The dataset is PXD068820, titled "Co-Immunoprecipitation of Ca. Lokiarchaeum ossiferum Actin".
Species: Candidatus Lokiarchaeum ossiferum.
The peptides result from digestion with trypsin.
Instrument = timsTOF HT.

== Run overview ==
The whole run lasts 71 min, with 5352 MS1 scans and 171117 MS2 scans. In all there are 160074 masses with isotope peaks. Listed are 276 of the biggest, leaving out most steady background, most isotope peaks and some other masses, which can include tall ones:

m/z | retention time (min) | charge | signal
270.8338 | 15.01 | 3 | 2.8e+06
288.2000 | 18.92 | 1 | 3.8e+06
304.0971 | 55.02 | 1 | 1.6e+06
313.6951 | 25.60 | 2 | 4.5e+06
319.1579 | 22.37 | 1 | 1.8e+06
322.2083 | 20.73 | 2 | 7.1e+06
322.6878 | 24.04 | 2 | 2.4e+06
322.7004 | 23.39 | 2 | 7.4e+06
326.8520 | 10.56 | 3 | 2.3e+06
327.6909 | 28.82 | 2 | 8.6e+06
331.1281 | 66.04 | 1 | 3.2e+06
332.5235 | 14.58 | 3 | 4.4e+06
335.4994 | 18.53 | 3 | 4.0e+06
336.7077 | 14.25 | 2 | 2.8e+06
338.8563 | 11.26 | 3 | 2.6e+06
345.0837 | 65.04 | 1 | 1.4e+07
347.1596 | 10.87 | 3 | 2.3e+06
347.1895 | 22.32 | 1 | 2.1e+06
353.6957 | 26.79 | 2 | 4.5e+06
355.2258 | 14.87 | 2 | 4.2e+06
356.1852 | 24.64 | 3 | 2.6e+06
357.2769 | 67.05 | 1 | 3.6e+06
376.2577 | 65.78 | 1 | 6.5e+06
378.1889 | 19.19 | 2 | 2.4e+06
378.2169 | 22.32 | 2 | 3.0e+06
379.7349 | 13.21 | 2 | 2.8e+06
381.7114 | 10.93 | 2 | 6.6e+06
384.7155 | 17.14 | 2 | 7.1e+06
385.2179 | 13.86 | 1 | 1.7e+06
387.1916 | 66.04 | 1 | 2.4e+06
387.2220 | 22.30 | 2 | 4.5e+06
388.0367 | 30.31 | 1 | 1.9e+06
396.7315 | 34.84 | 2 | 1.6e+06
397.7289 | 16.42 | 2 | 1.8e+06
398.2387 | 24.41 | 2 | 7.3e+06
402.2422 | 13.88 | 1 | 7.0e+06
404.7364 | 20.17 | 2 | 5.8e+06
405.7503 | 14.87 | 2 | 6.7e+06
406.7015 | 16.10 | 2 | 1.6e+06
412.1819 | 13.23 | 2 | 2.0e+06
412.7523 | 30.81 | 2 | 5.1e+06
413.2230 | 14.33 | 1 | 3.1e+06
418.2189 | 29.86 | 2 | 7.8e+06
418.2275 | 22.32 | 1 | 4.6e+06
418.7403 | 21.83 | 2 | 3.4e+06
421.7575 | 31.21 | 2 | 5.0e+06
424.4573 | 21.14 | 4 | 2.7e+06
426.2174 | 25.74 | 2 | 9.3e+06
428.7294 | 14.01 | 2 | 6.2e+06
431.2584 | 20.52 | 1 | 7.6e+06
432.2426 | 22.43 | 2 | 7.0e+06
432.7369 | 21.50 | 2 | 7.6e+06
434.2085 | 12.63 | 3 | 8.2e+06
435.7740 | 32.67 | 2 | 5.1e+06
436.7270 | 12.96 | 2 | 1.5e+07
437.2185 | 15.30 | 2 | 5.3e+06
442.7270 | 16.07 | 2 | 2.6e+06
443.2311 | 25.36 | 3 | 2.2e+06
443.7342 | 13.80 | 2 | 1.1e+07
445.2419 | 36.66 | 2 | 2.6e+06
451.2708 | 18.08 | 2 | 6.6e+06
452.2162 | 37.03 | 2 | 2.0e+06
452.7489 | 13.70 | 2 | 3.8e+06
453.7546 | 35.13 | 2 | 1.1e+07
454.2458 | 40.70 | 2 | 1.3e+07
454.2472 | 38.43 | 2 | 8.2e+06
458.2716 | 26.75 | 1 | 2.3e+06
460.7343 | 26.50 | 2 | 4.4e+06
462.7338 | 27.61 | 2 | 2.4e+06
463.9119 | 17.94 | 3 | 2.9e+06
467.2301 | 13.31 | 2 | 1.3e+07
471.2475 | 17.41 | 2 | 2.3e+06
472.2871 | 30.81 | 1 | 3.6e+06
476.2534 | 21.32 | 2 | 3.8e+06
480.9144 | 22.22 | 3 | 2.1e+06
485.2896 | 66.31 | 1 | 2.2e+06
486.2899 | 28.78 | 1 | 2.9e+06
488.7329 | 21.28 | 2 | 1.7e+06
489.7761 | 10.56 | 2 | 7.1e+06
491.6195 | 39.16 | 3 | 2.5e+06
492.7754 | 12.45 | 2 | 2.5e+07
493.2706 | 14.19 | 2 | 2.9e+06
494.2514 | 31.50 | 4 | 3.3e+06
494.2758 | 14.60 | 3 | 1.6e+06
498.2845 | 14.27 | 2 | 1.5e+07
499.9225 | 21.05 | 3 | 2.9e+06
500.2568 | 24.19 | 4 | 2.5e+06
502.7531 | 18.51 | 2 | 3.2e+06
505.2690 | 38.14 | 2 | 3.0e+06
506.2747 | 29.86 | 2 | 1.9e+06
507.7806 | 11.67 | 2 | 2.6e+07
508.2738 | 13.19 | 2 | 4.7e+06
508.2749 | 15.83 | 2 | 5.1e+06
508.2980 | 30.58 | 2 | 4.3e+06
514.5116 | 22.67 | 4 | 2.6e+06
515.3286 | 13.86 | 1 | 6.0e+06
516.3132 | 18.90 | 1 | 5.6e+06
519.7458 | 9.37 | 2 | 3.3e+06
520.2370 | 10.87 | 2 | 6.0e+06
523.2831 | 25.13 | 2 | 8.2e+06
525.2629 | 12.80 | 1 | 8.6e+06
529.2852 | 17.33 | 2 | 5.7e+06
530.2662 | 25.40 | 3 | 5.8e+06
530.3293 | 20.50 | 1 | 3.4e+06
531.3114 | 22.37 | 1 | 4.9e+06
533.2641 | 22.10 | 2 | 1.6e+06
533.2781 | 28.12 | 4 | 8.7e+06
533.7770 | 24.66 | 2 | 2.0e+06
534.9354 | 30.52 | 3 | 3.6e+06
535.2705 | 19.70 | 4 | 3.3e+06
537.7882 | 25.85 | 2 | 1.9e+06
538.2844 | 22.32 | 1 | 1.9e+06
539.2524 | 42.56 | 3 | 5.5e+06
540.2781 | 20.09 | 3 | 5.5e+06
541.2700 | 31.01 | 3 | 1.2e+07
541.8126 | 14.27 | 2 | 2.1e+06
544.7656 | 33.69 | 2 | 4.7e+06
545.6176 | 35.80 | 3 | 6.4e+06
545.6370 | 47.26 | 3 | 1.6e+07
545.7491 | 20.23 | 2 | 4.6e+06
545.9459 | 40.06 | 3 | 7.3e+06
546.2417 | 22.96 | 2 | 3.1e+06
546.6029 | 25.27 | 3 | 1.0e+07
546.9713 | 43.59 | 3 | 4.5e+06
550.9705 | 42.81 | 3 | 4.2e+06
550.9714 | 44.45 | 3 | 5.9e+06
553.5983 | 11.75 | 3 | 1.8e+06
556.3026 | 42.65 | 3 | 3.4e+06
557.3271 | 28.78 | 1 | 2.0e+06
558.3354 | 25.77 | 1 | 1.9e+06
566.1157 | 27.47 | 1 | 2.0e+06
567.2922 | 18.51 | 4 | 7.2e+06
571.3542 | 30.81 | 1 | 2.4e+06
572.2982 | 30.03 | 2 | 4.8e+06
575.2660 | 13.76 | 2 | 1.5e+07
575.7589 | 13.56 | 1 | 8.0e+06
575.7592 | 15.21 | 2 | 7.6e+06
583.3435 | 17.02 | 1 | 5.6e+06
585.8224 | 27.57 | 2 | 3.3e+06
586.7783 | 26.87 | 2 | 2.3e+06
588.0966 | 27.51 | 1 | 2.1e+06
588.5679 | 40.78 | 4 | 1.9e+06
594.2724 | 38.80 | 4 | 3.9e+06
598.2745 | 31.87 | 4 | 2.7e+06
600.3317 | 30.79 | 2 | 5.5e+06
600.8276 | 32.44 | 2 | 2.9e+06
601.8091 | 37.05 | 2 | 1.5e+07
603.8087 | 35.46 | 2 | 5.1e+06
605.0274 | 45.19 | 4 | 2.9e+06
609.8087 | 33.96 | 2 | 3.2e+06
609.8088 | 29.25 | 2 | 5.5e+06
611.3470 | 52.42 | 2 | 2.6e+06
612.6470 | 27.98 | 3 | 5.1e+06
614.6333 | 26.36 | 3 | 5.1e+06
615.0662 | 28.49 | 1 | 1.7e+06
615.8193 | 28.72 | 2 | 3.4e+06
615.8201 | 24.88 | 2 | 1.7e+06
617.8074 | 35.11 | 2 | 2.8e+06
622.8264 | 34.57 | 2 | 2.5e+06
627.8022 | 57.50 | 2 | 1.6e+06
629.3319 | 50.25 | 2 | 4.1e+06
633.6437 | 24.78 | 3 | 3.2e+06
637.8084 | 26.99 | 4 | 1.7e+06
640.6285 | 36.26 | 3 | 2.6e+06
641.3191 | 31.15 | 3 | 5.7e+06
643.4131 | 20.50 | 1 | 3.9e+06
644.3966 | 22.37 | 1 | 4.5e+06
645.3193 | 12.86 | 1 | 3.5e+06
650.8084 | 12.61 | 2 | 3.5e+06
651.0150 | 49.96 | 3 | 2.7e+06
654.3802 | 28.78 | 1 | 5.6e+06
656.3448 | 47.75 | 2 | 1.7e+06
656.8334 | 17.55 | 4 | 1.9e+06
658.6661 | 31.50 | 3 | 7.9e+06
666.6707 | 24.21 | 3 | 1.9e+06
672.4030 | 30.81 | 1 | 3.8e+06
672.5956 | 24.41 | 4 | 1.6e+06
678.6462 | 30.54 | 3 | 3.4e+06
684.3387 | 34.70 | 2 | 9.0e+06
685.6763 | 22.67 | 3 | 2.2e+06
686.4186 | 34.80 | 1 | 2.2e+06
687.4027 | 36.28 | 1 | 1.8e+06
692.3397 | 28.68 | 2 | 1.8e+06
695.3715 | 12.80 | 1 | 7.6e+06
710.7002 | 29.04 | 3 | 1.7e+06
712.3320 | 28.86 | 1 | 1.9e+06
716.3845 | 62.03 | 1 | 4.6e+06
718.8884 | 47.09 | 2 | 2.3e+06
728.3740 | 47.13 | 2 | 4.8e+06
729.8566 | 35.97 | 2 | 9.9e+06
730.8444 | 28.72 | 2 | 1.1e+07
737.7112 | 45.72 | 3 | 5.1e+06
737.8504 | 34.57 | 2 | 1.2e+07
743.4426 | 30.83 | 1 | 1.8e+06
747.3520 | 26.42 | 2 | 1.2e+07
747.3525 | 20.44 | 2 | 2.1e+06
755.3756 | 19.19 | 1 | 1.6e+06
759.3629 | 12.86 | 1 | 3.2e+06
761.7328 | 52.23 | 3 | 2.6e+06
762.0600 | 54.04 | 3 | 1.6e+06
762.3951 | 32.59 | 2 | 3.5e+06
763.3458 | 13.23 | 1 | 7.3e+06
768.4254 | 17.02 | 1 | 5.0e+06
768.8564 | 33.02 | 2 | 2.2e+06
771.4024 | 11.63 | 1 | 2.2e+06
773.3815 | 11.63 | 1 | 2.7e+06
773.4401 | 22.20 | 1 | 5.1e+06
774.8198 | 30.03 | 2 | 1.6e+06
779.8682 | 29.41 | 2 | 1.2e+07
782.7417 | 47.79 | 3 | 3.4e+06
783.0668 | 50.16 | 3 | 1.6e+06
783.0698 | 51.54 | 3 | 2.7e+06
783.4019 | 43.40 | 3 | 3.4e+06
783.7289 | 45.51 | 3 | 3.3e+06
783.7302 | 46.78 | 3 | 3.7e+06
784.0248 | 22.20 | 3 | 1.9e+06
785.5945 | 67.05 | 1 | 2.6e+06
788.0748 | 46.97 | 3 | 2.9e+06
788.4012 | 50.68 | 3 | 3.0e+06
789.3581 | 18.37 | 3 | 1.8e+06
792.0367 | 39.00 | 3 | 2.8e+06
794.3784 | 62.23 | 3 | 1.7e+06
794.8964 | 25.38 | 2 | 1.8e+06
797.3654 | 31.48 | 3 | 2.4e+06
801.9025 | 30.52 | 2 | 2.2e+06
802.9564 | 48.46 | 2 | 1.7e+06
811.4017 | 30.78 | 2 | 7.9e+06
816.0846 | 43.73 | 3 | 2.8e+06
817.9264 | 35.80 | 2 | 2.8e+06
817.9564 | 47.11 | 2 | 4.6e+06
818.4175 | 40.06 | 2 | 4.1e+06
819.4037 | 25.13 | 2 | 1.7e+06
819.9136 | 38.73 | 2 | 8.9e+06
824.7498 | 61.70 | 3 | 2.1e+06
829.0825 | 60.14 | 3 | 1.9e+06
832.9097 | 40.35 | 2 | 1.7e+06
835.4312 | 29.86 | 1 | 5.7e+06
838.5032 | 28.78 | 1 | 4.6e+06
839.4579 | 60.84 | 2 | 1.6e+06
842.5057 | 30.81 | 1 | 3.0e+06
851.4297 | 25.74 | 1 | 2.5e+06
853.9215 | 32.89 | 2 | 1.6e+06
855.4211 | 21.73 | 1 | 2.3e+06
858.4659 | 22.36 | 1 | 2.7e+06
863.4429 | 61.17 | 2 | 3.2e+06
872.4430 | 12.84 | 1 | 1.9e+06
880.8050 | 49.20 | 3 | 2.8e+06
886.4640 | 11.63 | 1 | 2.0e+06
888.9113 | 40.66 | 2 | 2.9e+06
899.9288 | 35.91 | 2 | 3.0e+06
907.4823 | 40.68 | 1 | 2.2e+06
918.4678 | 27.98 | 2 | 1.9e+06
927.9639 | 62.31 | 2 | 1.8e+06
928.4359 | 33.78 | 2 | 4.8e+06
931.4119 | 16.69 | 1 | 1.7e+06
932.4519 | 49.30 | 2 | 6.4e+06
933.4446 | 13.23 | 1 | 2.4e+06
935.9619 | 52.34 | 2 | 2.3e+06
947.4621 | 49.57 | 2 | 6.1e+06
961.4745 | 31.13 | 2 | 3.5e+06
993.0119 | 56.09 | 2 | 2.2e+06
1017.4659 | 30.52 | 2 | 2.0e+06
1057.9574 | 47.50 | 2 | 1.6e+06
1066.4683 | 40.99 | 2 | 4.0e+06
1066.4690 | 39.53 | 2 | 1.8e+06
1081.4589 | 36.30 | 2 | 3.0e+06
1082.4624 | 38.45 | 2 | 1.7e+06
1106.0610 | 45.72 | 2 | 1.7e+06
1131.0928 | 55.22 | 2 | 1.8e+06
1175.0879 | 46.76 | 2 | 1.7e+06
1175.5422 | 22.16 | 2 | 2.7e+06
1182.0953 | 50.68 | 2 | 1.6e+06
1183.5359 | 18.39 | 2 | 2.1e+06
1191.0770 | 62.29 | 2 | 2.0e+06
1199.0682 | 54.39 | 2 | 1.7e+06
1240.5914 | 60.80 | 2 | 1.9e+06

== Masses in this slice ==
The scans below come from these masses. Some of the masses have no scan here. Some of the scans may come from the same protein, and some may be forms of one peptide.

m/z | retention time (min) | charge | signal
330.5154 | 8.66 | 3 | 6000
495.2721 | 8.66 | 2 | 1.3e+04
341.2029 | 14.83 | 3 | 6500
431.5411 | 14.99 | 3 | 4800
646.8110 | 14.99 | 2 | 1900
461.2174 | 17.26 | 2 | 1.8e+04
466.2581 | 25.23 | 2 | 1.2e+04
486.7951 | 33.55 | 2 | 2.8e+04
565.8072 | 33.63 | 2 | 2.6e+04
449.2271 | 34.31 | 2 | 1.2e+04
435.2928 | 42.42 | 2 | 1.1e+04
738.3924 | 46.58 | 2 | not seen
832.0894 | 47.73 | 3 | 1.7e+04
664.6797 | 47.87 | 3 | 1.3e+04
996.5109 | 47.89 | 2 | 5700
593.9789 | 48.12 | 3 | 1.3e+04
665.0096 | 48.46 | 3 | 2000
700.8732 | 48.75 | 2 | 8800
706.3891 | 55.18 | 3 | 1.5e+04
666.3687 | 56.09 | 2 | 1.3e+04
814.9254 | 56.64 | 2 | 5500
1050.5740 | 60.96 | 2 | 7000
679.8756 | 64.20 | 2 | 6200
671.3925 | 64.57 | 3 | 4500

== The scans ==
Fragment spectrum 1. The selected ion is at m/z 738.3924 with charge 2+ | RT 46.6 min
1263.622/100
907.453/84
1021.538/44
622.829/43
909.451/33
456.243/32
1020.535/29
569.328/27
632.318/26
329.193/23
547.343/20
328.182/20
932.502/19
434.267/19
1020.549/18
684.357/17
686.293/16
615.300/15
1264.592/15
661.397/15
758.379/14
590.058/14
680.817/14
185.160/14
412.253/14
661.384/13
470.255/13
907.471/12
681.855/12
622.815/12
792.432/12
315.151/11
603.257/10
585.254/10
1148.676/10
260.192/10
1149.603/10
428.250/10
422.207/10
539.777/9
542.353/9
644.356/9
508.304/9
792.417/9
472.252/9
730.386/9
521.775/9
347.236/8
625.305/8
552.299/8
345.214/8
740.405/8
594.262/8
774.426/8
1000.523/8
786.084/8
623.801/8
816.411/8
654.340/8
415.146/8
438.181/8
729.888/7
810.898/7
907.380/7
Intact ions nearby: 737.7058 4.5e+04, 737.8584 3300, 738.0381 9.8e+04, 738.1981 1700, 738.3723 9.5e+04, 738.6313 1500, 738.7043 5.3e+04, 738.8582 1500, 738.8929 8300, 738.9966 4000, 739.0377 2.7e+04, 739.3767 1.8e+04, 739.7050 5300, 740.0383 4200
Matched peaks: y(2) +IK 260.192; y(4) +SS 434.267; y(5) +I 547.343; y(6) +N 661.384; y(7) +M 792.432; y(8) +D 907.453; y(9) +L 1020.535; y(11) +DQ 1263.622; y(11)^2 632.318; y(12)^2 +V 681.855; b(3) +IVD 328.182; b(4) +Q 456.243; b(5) +L 569.328; b(6) +D 684.357; y(6)-NH3 644.356; y(7)-H2O 774.426; y(11)-NH3^2 623.801; b(5)-NH3 552.299; a(4) 428.250; precursor-NH3^2 729.888; precursor-NH3^2 isotope 730.386
Peptide: IVDQLDMNISSIK (near certain, 99%)

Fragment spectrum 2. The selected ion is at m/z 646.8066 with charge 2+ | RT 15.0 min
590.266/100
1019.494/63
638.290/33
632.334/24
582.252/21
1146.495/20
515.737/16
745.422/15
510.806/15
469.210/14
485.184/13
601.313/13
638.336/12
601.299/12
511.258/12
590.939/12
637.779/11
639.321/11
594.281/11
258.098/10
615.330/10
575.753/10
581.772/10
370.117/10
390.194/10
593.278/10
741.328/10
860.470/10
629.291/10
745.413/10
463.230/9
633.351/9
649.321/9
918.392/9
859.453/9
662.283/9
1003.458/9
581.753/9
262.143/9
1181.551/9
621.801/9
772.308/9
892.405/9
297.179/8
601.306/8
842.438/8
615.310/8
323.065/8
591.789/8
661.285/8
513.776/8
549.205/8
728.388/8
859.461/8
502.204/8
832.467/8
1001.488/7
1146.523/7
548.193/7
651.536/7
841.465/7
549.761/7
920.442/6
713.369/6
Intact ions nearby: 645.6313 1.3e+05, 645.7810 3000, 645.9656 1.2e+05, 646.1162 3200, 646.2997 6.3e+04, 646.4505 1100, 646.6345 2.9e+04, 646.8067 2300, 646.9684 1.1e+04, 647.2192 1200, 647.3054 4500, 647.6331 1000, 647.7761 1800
Matched peaks: y(2) +DK 262.143; y(3) +Q 390.194; y(5) +NK 632.334; y(6) +I 745.422; y(7) +N 859.461; y(8) +C[Carbamidomethyl] 1019.494; y(9)^2 +C[Carbamidomethyl] 590.266; b(4) 548.193; b(5) +I 661.285; b(9) 1146.495; y(5)-NH3 615.310; y(6)-NH3 728.388; y(7)-H2O 841.465; y(7)-NH3 842.438; y(8)-H2O 1001.488; y(9)-NH3^2 581.753; precursor-NH3^2 638.290; C[Carbamidomethyl]NIN internal 502.204
Peptide: IC[Carbamidomethyl]C[Carbamidomethyl]NINKQDK (near certain, 99%)

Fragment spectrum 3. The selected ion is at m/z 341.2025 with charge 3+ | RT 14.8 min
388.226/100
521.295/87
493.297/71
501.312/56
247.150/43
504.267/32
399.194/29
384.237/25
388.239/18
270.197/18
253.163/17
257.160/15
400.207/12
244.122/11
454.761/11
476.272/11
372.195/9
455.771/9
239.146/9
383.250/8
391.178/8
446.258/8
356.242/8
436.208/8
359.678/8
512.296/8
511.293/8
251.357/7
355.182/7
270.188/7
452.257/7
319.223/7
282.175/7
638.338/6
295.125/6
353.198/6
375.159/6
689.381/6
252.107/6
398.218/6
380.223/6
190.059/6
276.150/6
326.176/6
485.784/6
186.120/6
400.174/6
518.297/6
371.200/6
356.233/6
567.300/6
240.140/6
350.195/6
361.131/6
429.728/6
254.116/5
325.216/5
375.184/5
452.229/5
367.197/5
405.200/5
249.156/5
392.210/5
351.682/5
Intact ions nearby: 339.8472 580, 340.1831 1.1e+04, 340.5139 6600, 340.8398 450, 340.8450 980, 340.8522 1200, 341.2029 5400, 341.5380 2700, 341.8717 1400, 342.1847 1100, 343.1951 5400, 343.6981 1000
Matched peaks: y(3) +NVR 388.226; y(4) +I 501.312; y(7)^2 +RNH 454.761; b(2) +IR 270.197; b(3) +N 384.237; b(4) +H 521.295; y(2)-NH3 257.160; y(3)-NH3 371.200; y(7)-NH3^2 446.258; b(2)-NH3 253.163; b(4)-NH3 504.267; a(3) 356.242; a(4) 493.297; NH internal 252.107
Peptide: IRNHINVR (very likely, 95%)

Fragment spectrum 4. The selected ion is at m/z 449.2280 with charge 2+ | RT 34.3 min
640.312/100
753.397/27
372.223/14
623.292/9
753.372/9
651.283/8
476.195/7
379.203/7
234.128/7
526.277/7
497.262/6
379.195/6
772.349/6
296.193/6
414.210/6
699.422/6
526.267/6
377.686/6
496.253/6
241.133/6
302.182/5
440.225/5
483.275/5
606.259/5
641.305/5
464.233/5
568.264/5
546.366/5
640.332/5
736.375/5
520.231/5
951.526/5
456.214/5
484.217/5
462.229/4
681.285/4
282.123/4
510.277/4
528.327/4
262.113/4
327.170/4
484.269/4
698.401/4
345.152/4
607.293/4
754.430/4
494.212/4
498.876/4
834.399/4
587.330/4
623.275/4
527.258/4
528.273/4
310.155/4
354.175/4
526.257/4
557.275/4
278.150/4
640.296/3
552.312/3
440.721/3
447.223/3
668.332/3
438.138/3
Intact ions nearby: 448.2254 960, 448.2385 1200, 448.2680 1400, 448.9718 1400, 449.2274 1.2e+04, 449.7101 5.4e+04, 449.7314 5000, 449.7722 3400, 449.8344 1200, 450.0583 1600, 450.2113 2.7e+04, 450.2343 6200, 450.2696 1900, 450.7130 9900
Matched peaks: y(2) +MK 278.150; y(3) +T 379.203; y(4) +F 526.267; y(5) +N 640.312; y(6) +I 753.397; y(5)-NH3 623.292; y(6)-NH3 736.375; b(4)-H2O 354.175; precursor-H2O^2 440.225; precursor-NH3^2 440.721
Peptide: GSINFTMK (near certain, 99%)

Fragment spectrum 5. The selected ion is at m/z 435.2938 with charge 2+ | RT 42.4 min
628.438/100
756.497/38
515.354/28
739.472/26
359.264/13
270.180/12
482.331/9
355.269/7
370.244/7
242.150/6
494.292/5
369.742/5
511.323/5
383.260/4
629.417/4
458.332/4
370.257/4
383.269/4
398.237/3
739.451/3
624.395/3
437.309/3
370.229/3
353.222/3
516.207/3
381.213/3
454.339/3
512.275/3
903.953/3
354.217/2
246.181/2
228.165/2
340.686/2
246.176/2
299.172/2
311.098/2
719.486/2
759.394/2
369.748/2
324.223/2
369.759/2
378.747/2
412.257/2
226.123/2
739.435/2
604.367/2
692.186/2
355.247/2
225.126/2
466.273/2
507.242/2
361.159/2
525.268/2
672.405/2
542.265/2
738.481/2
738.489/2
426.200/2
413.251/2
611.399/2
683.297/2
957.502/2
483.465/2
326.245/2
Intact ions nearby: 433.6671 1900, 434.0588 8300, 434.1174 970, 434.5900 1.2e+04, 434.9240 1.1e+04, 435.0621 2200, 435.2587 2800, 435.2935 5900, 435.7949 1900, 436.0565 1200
Matched peaks: y(2) +VK 246.181; y(3) +I 359.264; y(4) +V 458.332; y(5) +G 515.354; y(6) +L 628.438; y(7) +Q 756.497; b(2) +LQ 242.150; b(4) +LG 412.257; b(5) +V 511.323; y(7)-NH3 739.472; b(2)-NH3 225.126; b(5)-NH3 494.292; LGV internal 270.180; QLG internal 299.172; QLGV internal 398.237
Peptide: LQLGVIVK (near certain, 99%)

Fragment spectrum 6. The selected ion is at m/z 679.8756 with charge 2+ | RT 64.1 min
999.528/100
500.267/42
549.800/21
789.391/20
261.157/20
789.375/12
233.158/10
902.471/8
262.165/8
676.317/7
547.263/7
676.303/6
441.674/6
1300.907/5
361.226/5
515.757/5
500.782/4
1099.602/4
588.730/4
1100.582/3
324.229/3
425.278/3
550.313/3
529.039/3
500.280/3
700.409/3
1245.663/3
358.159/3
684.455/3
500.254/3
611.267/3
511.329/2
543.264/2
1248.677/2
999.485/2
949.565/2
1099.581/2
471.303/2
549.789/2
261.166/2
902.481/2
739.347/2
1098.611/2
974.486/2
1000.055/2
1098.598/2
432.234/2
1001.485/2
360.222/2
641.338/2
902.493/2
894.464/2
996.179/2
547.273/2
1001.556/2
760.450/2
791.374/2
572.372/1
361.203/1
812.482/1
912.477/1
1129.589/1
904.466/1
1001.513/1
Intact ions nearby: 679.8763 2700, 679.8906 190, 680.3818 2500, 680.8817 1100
Matched peaks: y(2) +WR 361.203; y(3) +A 432.234; y(4) +D 547.263; y(5) +E 676.303; y(6) +L 789.391; y(7) +I 902.471; y(8) +P 999.528; y(8)^2 500.267; y(9) +V 1098.598; y(9)^2 549.800; y(10) +F 1245.663; b(2) +IF 261.157; b(3) +V 360.222; b(7) 812.482; PIL internal 324.229; LED internal 358.159
Peptide: IFVPILEDAWR (near certain, 99%)

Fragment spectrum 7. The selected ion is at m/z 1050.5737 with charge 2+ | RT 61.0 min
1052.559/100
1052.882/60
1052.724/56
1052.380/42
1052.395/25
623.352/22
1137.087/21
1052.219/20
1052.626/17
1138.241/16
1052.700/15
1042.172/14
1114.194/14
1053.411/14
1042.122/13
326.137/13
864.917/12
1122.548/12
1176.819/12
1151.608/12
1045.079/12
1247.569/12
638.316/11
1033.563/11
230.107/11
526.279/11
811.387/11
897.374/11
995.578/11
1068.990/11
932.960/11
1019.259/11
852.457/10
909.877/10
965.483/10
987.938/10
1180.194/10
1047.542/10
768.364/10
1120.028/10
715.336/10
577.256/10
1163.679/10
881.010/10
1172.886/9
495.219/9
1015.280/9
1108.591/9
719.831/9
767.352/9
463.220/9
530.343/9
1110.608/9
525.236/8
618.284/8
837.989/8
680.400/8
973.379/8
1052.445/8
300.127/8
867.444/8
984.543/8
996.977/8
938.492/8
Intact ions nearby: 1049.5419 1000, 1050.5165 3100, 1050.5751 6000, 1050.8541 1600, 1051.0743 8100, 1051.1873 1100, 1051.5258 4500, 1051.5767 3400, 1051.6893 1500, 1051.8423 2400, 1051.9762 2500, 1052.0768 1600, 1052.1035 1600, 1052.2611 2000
Matched peaks: y(5) 623.352; y(11) 1163.679; b(5) 525.236; b(6) +L 638.316; b(7) +E 767.352
Peptide: [Gln->pyro-Glu]-QTQSPLEVAGIGSILPEHIK (very likely, 90%)

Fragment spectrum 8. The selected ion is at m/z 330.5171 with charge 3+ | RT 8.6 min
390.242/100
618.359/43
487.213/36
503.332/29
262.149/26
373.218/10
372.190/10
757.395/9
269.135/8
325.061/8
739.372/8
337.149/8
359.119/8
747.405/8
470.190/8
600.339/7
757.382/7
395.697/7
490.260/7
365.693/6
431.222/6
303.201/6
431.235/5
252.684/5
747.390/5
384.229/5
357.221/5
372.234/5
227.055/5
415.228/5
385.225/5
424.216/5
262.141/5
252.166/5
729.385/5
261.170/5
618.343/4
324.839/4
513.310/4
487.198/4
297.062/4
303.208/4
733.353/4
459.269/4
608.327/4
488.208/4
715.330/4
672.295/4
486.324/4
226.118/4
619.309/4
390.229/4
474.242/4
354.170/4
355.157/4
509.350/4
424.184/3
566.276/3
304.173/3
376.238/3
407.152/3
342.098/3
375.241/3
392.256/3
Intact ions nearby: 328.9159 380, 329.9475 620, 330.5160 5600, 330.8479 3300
Matched peaks: y(2) +RK 303.208; y(3) +S 390.242; y(4) +I 503.332; y(4)^2 252.166; y(5) +D 618.359; y(6) +E 747.405; y(7)^2 +N 431.222; b(3) +KNE 372.190; b(4) +D 487.213; y(3)-H2O 372.234; y(3)-NH3 373.218; y(5)-H2O 600.339; y(6)-H2O 729.385; y(6)-NH3^2 365.693; b(2)-NH3 226.118; b(3)-NH3 355.157; b(4)-NH3 470.190; precursor-NH3^3 324.839; ISR internal 357.221; NED internal 359.119
Peptide: KNEDISRK (near certain, 99%)

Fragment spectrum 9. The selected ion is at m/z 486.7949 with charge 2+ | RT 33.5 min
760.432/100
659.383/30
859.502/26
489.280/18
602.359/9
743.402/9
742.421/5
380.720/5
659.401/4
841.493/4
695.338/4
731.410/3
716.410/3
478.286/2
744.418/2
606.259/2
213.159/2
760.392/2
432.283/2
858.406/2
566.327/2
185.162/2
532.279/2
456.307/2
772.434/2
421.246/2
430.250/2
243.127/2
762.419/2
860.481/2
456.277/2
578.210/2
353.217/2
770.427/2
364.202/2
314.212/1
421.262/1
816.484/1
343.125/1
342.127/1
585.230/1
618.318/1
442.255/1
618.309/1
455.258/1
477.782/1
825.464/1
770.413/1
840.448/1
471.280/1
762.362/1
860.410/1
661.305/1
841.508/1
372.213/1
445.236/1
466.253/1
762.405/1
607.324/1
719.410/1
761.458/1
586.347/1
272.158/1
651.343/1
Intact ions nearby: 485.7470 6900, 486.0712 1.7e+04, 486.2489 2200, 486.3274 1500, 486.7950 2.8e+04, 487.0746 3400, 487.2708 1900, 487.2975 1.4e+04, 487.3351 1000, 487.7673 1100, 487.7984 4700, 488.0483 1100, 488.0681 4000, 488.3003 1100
Matched peaks: y(4) 489.280; y(5) +I 602.359; y(6) +G 659.383; y(7) +T 760.432; y(7)^2 380.720; y(8) +V 859.502; y(8)^2 430.250; b(2) +IV 213.159; b(3) +T 314.212; y(7)-H2O 742.421; y(7)-NH3 743.402; y(7)-NH3^2 372.213; y(8)-H2O 841.493; y(8)-H2O^2 421.246; b(4)-H2O 353.217; a(2) 185.162; precursor-H2O^2 477.782; precursor-NH3^2 478.286; TGI internal 272.158
Peptide: IVTGINSLR (near certain, 99%)

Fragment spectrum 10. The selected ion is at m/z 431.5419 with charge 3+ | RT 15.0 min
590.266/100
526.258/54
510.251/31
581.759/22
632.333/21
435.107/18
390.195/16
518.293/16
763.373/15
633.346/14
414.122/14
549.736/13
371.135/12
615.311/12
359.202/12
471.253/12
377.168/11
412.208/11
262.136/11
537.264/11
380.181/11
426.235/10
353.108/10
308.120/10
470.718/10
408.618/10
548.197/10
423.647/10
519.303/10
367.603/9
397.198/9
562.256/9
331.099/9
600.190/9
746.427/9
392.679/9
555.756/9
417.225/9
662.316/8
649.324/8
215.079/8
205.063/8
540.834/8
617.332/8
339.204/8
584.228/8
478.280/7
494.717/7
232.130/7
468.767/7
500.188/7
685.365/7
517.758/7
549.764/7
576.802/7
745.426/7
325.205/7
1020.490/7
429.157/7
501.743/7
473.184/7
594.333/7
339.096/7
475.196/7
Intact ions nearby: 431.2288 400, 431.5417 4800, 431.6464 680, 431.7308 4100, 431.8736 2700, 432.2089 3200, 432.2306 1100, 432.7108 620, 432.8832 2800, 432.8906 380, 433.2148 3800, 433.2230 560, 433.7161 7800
The same neutral mass as scan 2, in a different charge state and at about the same time. The peaks in common include that scan's b(4), y(2), y(3), y(5), y(6) and y(9)^2.
Matched peaks: y(2) +DK 262.136; y(3) +Q 390.195; y(4) +K 518.293; y(5) +N 632.333; y(6) +I 745.426; y(8)^2 +C[Carbamidomethyl]N 510.251; y(9)^2 +C[Carbamidomethyl] 590.266; b(4) 548.197; y(5)-NH3 615.311; y(8)-NH3^2 501.743; y(9)-NH3^2 581.759
Peptide: IC[Carbamidomethyl]C[Carbamidomethyl]NINKQDK (near certain, 99%)

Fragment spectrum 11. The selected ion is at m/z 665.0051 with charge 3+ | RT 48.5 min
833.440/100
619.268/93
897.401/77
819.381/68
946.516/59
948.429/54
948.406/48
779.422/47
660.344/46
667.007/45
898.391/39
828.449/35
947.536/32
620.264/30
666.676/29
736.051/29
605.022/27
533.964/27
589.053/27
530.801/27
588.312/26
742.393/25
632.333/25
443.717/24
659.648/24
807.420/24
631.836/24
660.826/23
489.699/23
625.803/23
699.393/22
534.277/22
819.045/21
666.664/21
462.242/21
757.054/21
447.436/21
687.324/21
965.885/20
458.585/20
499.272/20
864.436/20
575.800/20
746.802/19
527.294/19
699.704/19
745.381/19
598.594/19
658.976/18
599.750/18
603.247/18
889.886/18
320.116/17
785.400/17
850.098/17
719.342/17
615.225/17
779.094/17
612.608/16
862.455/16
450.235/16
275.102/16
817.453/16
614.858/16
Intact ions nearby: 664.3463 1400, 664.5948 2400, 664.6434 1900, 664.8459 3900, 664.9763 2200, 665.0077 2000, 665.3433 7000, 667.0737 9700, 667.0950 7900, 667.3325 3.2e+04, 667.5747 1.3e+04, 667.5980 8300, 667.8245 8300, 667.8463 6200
Matched peaks: y(5) 619.268; y(7) +SI 819.381; y(8) +E 948.429; b(7) 833.440; b(8) +I 946.516; b(13)^2 745.381
Peptide: LKVESFEIVESIDQNN[Deamidated]K (long shot, 25%); or LKVESFEIVESIDQN[Deamidated]NK (long shot, 20%); or LKVESFEIVESIDQ[Deamidated]NNK (long shot, 15%)
Localization is not certain.

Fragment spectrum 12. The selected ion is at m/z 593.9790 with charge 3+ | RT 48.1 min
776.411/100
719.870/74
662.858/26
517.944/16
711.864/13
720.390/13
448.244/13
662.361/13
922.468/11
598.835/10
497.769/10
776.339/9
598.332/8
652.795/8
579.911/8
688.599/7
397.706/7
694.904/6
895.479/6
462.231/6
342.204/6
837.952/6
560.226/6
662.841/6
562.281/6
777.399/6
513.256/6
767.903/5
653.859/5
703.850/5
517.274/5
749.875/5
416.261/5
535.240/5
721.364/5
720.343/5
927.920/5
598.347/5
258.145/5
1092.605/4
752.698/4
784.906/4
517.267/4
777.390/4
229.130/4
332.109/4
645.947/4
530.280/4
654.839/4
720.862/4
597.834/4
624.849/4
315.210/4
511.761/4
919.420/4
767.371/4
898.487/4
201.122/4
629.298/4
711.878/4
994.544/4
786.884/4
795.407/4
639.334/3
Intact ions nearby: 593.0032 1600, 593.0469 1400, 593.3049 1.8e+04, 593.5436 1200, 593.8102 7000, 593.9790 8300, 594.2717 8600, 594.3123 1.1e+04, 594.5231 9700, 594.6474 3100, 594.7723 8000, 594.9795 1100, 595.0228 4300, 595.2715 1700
Matched peaks: y(4) 517.274; y(7) +HLQ 895.479; y(7)^2 448.244; y(8) +V 994.544; y(8)^2 497.769; y(10)^2 +SL 597.834; y(11)^2 +E 662.361; y(12)^2 +D 719.870; y(13)^2 +L 776.411; y(13)^3 517.944; b(3) +DLL 342.204; b(9)^2 511.761; y(2)-NH3 258.145; y(13)-NH3^2 767.903; a(2) 201.122; DES internal 332.109
Peptide: DLLDESLVHLQNQQK (near certain, 99%)

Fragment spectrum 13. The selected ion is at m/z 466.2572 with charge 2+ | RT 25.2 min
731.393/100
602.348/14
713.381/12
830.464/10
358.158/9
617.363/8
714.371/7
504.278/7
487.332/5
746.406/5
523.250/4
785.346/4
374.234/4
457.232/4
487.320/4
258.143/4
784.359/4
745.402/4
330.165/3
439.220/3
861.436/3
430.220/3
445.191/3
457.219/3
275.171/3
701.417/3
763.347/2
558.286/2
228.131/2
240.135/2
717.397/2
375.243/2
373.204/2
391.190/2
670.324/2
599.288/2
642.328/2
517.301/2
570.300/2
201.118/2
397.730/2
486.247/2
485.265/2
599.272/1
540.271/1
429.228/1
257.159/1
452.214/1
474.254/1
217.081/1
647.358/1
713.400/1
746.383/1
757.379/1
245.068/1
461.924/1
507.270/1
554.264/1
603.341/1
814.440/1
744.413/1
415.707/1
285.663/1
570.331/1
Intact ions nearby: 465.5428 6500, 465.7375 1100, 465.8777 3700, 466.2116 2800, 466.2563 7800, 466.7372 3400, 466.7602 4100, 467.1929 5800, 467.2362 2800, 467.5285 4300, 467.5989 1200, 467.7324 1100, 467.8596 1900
Matched peaks: y(2) +QK 275.171; y(3) +V 374.234; y(4) +I 487.320; y(5) +D 602.348; y(6) +E 731.393; y(7) +V 830.464; b(3) +TVE 330.165; b(4) +D 445.191; y(2)-H2O 257.159; y(2)-NH3 258.143; y(6)-H2O 713.381; y(6)-NH3 714.371; b(5)-H2O 540.271; VQ internal 228.131; EDI internal 358.158
Peptide: TVEDIVQK (near certain, 99%)
Looks chimeric with: ADEILESR (2+), giving y(3) 391.190; y(4) 504.278; y(5) 617.363; y(6) 746.406

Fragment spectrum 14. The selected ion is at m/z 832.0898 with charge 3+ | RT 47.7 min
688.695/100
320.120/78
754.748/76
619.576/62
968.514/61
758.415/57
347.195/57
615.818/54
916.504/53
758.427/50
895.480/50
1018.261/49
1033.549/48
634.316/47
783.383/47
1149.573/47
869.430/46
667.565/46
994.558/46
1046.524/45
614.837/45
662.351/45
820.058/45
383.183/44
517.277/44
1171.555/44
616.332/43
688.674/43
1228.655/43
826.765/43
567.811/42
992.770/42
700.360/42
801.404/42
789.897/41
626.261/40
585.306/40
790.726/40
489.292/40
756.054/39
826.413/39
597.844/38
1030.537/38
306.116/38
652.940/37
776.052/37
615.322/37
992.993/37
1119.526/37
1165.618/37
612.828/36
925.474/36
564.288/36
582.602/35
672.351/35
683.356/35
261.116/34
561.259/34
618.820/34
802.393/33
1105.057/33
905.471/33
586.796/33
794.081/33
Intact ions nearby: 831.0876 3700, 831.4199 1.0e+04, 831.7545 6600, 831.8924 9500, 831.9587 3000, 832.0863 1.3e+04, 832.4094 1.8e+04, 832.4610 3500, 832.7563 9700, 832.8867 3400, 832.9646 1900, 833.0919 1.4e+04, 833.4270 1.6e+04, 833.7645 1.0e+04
Compared with scan 12, the neutral mass is about 714.33 Da heavier. Recurring here: that scan's y(4), y(7), y(8), y(10)^2 and y(11)^2. Shifted by that mass, divided by the ion's charge: scan 12's y(13)^3 to 756.054 (y(19)^3 here).
Matched peaks: y(4) 517.277; y(6) +LQ 758.415; y(7) +H 895.480; y(8) +V 994.558; y(10)^2 +SL 597.844; y(11)^2 +E 662.351; y(16)^2 968.514; y(19)^3 +SDQ 756.054; b(10) 1171.555; b(16)^2 925.474; b(18)^2 +QN 1046.524; precursor-NH3^3 826.413
Peptide: DISDQRDLLDESLVHLQNQQK (very likely, 90%)

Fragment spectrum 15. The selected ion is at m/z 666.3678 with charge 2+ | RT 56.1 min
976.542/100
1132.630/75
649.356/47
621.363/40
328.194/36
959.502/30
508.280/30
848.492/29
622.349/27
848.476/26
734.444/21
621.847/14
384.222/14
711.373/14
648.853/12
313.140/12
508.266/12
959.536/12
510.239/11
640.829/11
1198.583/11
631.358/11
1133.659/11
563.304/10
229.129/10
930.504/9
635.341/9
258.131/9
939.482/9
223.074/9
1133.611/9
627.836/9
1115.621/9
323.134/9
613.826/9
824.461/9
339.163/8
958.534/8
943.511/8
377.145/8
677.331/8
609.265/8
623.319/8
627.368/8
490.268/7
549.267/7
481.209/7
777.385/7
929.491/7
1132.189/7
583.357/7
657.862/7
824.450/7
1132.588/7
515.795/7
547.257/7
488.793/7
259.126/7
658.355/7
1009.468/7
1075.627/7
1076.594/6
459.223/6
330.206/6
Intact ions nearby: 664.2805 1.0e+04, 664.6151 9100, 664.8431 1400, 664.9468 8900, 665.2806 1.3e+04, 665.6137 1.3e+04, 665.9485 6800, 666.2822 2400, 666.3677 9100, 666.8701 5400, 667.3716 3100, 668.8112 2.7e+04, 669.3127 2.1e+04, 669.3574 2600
Matched peaks: y(4) 508.280; y(5) +L 621.363; y(6) +L 734.444; y(7) +N 848.492; y(8) +Q 976.542; y(9) +V 1075.627; y(10) +G 1132.630; b(7) 711.373; b(8) +L 824.461; b(9) +D 939.482; y(4)-H2O 490.268; y(8)-H2O 958.534; y(8)-NH3 959.536; y(10)-NH3 1115.621; y(11)-H2O^2 621.847; y(11)-NH3^2 622.349; b(4)-NH3 339.163; a(3) 229.129; precursor-NH3^2 657.862
Peptide: AQGVQNLLDFVK (near certain, 99%)

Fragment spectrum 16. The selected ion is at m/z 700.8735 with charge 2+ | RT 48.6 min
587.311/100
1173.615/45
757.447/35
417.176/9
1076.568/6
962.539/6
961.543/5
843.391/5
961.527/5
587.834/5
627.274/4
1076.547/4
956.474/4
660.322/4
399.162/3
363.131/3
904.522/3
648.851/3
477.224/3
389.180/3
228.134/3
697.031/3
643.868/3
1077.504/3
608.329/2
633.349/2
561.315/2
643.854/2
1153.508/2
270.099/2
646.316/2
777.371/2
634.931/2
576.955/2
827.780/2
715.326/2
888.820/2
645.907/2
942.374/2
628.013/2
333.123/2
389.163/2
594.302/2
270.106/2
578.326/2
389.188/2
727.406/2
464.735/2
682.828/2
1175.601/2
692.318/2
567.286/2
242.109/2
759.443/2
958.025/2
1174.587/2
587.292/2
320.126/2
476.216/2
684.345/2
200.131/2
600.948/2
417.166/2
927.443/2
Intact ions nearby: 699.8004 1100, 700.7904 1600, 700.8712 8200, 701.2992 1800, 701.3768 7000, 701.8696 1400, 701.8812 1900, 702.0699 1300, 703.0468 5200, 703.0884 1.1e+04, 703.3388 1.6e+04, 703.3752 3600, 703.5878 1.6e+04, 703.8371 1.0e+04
Matched peaks: y(7) 757.447; y(8) +F 904.522; y(9) +G 961.543; y(10) +D 1076.568; y(11) +P 1173.615; y(11)^2 587.311; y(12)^2 +L 643.854; b(2) +NL 228.134; b(6)-NH3 627.274; DGF internal 320.126; PDGF internal 417.176; y(9) isotope 962.539
Peptide: NLPDGFPVTEIAK (near certain, 99%)

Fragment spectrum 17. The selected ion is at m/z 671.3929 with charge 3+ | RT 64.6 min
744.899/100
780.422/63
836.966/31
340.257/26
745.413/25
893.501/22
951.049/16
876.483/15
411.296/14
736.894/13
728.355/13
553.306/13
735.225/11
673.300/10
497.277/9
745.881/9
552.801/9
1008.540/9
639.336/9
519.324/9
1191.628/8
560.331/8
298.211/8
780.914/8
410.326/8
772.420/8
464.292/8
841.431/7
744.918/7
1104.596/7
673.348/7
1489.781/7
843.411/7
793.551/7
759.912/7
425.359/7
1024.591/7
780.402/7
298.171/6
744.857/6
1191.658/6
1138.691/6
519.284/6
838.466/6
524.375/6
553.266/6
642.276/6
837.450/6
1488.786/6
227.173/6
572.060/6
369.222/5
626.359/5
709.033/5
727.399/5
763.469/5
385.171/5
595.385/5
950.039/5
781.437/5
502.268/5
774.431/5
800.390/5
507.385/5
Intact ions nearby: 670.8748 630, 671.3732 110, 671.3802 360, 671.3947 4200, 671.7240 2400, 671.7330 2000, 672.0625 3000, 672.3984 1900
Matched peaks: y(4) 519.324; y(7) +DIE 876.483; y(9) +DI 1104.596; y(9)^2 552.801; y(10) +S 1191.628; y(13) +PSL 1488.786; y(13)^2 744.899; y(14)^2 +A 780.422; y(15)^2 +L 836.966; y(16)^2 +I 893.501; y(17)^2 +L 950.039; b(2) +LL 227.173; b(3) +I 340.257; b(5) +LA 524.375; ILA internal 298.211; LILA internal 411.296; EPFK internal 502.268; y(13) isotope 1489.781
Peptide: LLILAPSLSDIDIEPFKK (near certain, 99%)

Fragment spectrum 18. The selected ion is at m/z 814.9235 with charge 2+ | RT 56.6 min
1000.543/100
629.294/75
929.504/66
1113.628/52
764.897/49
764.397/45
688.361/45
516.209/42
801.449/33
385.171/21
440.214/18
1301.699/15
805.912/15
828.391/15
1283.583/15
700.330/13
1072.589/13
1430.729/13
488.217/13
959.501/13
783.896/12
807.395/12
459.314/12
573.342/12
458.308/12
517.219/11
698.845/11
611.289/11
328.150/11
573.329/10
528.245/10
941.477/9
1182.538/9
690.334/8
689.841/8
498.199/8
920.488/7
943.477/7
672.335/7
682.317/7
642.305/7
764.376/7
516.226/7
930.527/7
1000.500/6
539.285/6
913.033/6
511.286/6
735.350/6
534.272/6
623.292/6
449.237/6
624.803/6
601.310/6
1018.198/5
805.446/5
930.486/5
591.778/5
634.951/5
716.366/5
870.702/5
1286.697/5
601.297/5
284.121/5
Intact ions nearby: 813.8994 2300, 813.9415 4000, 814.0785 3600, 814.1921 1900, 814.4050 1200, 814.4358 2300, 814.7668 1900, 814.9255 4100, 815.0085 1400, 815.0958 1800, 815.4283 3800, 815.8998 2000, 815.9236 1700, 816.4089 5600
Matched peaks: y(4) 458.308; y(5) +D 573.342; y(6) +D 688.361; y(7) +L 801.449; y(8) +Q 929.504; y(9) +A 1000.543; y(10) +I 1113.628; y(12) +GM 1301.699; y(13) +E 1430.729; y(14)^2 +P 764.397; b(3) +TPE 328.150; b(4) +G 385.171; b(5) +M 516.209; b(6) +I 629.294; b(7) +A 700.330; b(8) +Q 828.391; b(9) +L 941.477; b(5)-H2O 498.199; b(6)-H2O 611.289; b(7)-H2O 682.317; a(5) 488.217; a(6) 601.297; a(7) 672.335; precursor-H2O^2 805.912; PEGMI internal 528.245; y(14)^2 isotope 764.897
Peptide: TPEGMIAQLDDGILR (near certain, 99%)

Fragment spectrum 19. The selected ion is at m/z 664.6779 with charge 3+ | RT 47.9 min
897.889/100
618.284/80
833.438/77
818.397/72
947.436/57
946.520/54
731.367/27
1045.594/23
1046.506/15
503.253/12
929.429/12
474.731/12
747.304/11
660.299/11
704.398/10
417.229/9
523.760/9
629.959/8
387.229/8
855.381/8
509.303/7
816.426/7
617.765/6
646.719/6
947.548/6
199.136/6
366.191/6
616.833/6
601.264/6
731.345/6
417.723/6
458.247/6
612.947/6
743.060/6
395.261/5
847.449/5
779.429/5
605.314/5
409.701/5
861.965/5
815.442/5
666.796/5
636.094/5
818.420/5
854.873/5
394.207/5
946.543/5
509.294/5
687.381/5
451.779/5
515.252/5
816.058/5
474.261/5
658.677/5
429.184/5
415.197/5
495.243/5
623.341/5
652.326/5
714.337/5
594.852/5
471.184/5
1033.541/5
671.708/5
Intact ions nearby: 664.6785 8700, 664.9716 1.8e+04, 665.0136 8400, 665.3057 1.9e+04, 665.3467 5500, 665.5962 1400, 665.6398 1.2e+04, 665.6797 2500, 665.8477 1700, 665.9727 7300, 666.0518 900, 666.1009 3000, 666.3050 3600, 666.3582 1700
Matched peaks: y(4) 503.253; y(5) +D 618.284; y(6) +I 731.367; y(6)^2 366.191; y(7) +S 818.397; y(7)^2 409.701; y(8) +E 947.436; y(9) +V 1046.506; y(9)^2 523.760; b(6) 704.398; b(7) +E 833.438; b(7)^2 417.229; b(8) +I 946.520; b(9) +V 1045.594; y(5)-NH3 601.264; y(6)-NH3 714.337; y(8)-H2O 929.429; y(9)-NH3^2 515.252; b(6)-NH3 687.381; b(7)-H2O 815.442; b(7)-NH3 816.426; precursor-H2O^3 658.677
Peptide: LKVESFEIVESIDQNNK (near certain, 99%)

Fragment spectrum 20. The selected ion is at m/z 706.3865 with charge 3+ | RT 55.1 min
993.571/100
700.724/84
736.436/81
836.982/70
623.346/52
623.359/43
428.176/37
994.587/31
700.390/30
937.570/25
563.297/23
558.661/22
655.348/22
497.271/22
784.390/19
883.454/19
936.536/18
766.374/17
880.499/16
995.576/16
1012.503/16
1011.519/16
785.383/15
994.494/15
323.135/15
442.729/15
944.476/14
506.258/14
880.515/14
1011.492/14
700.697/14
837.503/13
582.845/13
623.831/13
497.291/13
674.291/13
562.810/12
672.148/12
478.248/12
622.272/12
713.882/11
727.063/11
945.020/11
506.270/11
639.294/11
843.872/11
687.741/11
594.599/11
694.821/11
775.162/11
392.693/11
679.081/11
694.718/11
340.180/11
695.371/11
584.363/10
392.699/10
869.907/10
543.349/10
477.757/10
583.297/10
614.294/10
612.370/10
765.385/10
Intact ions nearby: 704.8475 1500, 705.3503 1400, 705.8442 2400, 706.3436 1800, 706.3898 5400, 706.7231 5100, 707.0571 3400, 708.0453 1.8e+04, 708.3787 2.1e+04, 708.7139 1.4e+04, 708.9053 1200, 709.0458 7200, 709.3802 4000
Matched peaks: y(5) 623.346; y(6) +L 736.436; y(8) +SI 936.536; y(9) +G 993.571; y(9)^2 497.291; y(16)^2 836.982; y(17)^2 +S 880.499; b(6) 655.348; b(7) +E 784.390; b(8) +V 883.454; b(10) +AG 1011.519; b(4)-NH3 428.176; b(7)-H2O 766.374; b(10)-NH3 994.494; precursor-H2O^3 700.390; precursor-NH3^3 700.724
Peptide: QTQSPLEVAGIGSILPEHIK (near certain, 99%)

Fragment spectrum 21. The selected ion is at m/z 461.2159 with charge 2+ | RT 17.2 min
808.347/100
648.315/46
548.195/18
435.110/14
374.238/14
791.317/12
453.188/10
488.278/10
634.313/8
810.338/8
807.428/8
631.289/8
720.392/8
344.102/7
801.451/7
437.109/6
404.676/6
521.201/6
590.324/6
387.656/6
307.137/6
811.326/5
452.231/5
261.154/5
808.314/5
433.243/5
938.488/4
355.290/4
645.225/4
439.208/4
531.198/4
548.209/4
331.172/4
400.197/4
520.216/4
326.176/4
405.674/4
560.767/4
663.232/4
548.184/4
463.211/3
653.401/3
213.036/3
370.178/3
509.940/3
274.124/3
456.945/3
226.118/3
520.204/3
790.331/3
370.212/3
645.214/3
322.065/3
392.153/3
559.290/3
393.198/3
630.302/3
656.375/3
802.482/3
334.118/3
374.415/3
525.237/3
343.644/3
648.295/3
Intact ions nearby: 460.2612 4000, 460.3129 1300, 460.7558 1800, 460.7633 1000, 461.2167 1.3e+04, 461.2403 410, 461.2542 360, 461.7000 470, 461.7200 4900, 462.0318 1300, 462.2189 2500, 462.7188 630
Compared with scan 2, this peptide measures about 371.18 Da lighter. Shared peaks include scan 2's b(4). Shifted by that mass, divided by the ion's charge: that scan's y(5) to 261.154 (y(2) here), y(6) to 374.238 (y(3) here), y(7) to 488.278 (y(4) here), y(8) to 648.315 (y(5) here), y(9)^2 to 404.676 (y(6)^2 here).
Matched peaks: y(2) +NK 261.154; y(3) +I 374.238; y(4) +N 488.278; y(5) +C[Carbamidomethyl] 648.315; y(6) +C[Carbamidomethyl] 808.347; y(6)^2 404.676; b(2) +IC[Carbamidomethyl] 274.124; b(4) +C[Carbamidomethyl]N 548.195; y(5)-NH3 631.289; y(6)-NH3 791.317; a(4) 520.204; C[Carbamidomethyl]C[Carbamidomethyl]N internal 435.110
Peptide: IC[Carbamidomethyl]C[Carbamidomethyl]NINK (near certain, 99%)

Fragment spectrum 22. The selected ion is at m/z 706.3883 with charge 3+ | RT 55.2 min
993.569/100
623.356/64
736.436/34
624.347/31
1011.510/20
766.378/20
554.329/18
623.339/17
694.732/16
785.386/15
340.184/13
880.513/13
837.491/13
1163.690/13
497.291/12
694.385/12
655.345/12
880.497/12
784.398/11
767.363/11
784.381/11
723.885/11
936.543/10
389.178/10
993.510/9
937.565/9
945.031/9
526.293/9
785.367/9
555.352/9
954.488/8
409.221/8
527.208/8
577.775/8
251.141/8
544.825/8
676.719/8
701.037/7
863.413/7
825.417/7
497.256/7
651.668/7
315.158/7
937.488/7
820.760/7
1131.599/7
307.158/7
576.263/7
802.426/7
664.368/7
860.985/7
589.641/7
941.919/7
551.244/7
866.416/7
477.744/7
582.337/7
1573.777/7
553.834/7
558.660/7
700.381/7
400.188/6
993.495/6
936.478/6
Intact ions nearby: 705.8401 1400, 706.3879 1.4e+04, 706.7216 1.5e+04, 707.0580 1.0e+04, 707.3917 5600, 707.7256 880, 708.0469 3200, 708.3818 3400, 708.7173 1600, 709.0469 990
The same precursor as scan 20 and at about the same time. Recurring here: that scan's b(7), b(10), y(5), y(6), y(8), y(9), y(9)^2 and y(17)^2.
Matched peaks: y(4) 526.293; y(5) +P 623.356; y(6) +L 736.436; y(8) +SI 936.543; y(9) +G 993.569; y(9)^2 497.291; y(10)^2 +I 553.834; y(11) +G 1163.690; y(11)^2 582.337; y(17)^2 880.497; b(6) 655.345; b(7) +E 784.381; b(9) +VA 954.488; b(10) +G 1011.510; y(10)-H2O^2 544.825; b(7)-H2O 766.378; b(7)-NH3 767.363; b(8)-NH3 866.416; b(9)-H2O 936.478; b(10)-H2O 993.495; precursor-H2O^3 700.381; PLE internal 340.184; b(9)-H2O isotope 937.488
Peptide: QTQSPLEVAGIGSILPEHIK (near certain, 99%)

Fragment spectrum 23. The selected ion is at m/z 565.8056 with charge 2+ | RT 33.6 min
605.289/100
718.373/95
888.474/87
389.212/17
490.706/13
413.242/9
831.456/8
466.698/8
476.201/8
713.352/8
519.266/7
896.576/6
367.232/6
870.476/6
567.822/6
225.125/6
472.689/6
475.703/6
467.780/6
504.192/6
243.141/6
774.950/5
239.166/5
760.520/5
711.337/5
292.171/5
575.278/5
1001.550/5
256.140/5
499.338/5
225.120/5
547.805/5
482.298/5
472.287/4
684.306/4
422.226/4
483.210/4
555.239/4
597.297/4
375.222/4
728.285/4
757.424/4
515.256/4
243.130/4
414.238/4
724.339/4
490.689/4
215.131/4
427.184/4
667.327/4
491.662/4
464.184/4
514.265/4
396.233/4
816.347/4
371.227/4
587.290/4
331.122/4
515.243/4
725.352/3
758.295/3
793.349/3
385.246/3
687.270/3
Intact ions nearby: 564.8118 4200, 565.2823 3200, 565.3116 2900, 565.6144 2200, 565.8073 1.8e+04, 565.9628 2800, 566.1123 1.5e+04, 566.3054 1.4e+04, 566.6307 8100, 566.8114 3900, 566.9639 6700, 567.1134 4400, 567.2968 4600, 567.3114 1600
Matched peaks: y(4) 389.212; y(6) +SE 605.289; y(7) +I 718.373; y(8) +L 831.456; y(9) +G 888.474; y(10) +I 1001.550; b(2) +EI 243.130; b(4) +GL 413.242; y(6)-H2O 587.290; y(9)-H2O 870.476; b(2)-H2O 225.125; a(4) 385.246; SEN internal 331.122; GLIS internal 371.227
Peptide: EIGLISENAGK (near certain, 99%)

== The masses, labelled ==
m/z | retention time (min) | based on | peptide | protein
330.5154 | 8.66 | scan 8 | KNEDISRK | Transcription regulator TrmB N-terminal domain-containing protein (A0ABY6HMF9)
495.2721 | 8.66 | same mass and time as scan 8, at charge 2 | KNEDISRK | Transcription regulator TrmB N-terminal domain-containing protein (A0ABY6HMF9)
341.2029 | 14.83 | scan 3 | IRNHINVR | Transcription regulator TrmB N-terminal domain-containing protein (A0ABY6HMF9)
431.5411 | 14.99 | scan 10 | IC[Carbamidomethyl]C[Carbamidomethyl]NINKQDK | Transcription regulator TrmB N-terminal domain-containing protein (A0ABY6HMF9)
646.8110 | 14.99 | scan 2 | IC[Carbamidomethyl]C[Carbamidomethyl]NINKQDK | Transcription regulator TrmB N-terminal domain-containing protein (A0ABY6HMF9)
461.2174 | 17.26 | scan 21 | IC[Carbamidomethyl]C[Carbamidomethyl]NINK | Transcription regulator TrmB N-terminal domain-containing protein (A0ABY6HMF9)
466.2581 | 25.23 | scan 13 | TVEDIVQK | Transcription regulator TrmB N-terminal domain-containing protein (A0ABY6HMF9)
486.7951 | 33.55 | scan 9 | IVTGINSLR | Transcription regulator TrmB N-terminal domain-containing protein (A0ABY6HMF9)
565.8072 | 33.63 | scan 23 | EIGLISENAGK | Transcription regulator TrmB N-terminal domain-containing protein (A0ABY6HMF9)
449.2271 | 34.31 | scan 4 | GSINFTMK | Transcription regulator TrmB N-terminal domain-containing protein (A0ABY6HMF9)
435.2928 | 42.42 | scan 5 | LQLGVIVK | Transcription regulator TrmB N-terminal domain-containing protein (A0ABY6HMF9)
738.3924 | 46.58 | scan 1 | IVDQLDMNISSIK | Transcription regulator TrmB N-terminal domain-containing protein (A0ABY6HMF9)
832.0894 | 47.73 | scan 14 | DISDQRDLLDESLVHLQNQQK | Transcription regulator TrmB N-terminal domain-containing protein (A0ABY6HMF9)
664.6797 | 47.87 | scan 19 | LKVESFEIVESIDQNNK | Transcription regulator TrmB N-terminal domain-containing protein (A0ABY6HMF9)
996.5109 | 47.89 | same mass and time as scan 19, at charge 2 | LKVESFEIVESIDQNNK | Transcription regulator TrmB N-terminal domain-containing protein (A0ABY6HMF9)
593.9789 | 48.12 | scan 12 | DLLDESLVHLQNQQK | Transcription regulator TrmB N-terminal domain-containing protein (A0ABY6HMF9)
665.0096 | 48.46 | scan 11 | LKVESFEIVESIDQNN[Deamidated]K (only a guess) | Transcription regulator TrmB N-terminal domain-containing protein (A0ABY6HMF9), if the peptide is right
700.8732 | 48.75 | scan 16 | NLPDGFPVTEIAK | Transcription regulator TrmB N-terminal domain-containing protein (A0ABY6HMF9)
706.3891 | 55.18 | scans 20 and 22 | QTQSPLEVAGIGSILPEHIK | Transcription regulator TrmB N-terminal domain-containing protein (A0ABY6HMF9)
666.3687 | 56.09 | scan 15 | AQGVQNLLDFVK | Transcription regulator TrmB N-terminal domain-containing protein (A0ABY6HMF9)
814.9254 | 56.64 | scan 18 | TPEGMIAQLDDGILR | Transcription regulator TrmB N-terminal domain-containing protein (A0ABY6HMF9)
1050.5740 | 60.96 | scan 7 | [Gln->pyro-Glu]-QTQSPLEVAGIGSILPEHIK | Transcription regulator TrmB N-terminal domain-containing protein (A0ABY6HMF9)
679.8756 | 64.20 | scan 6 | IFVPILEDAWR | Transcription regulator TrmB N-terminal domain-containing protein (A0ABY6HMF9)
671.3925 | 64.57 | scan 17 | LLILAPSLSDIDIEPFKK | Transcription regulator TrmB N-terminal domain-containing protein (A0ABY6HMF9)

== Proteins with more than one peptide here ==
- Scans 1, 2, 3, 4, 5, 6, 7, 8, 9, 10, 12, 13, 14, 15, 16, 17, 18, 19, 20, 21, 22 and 23: 19 peptides of Transcription regulator TrmB N-terminal domain-containing protein (NEF87_000855, A0ABY6HMF9). These scans cover residues 57-81, 186-197, 209-238, 270-285, 316-326, 386-398, 406-413, 420-434, 439-474, 520-550 and 555-567 of its 894 residues. Scan 11 may belong here too.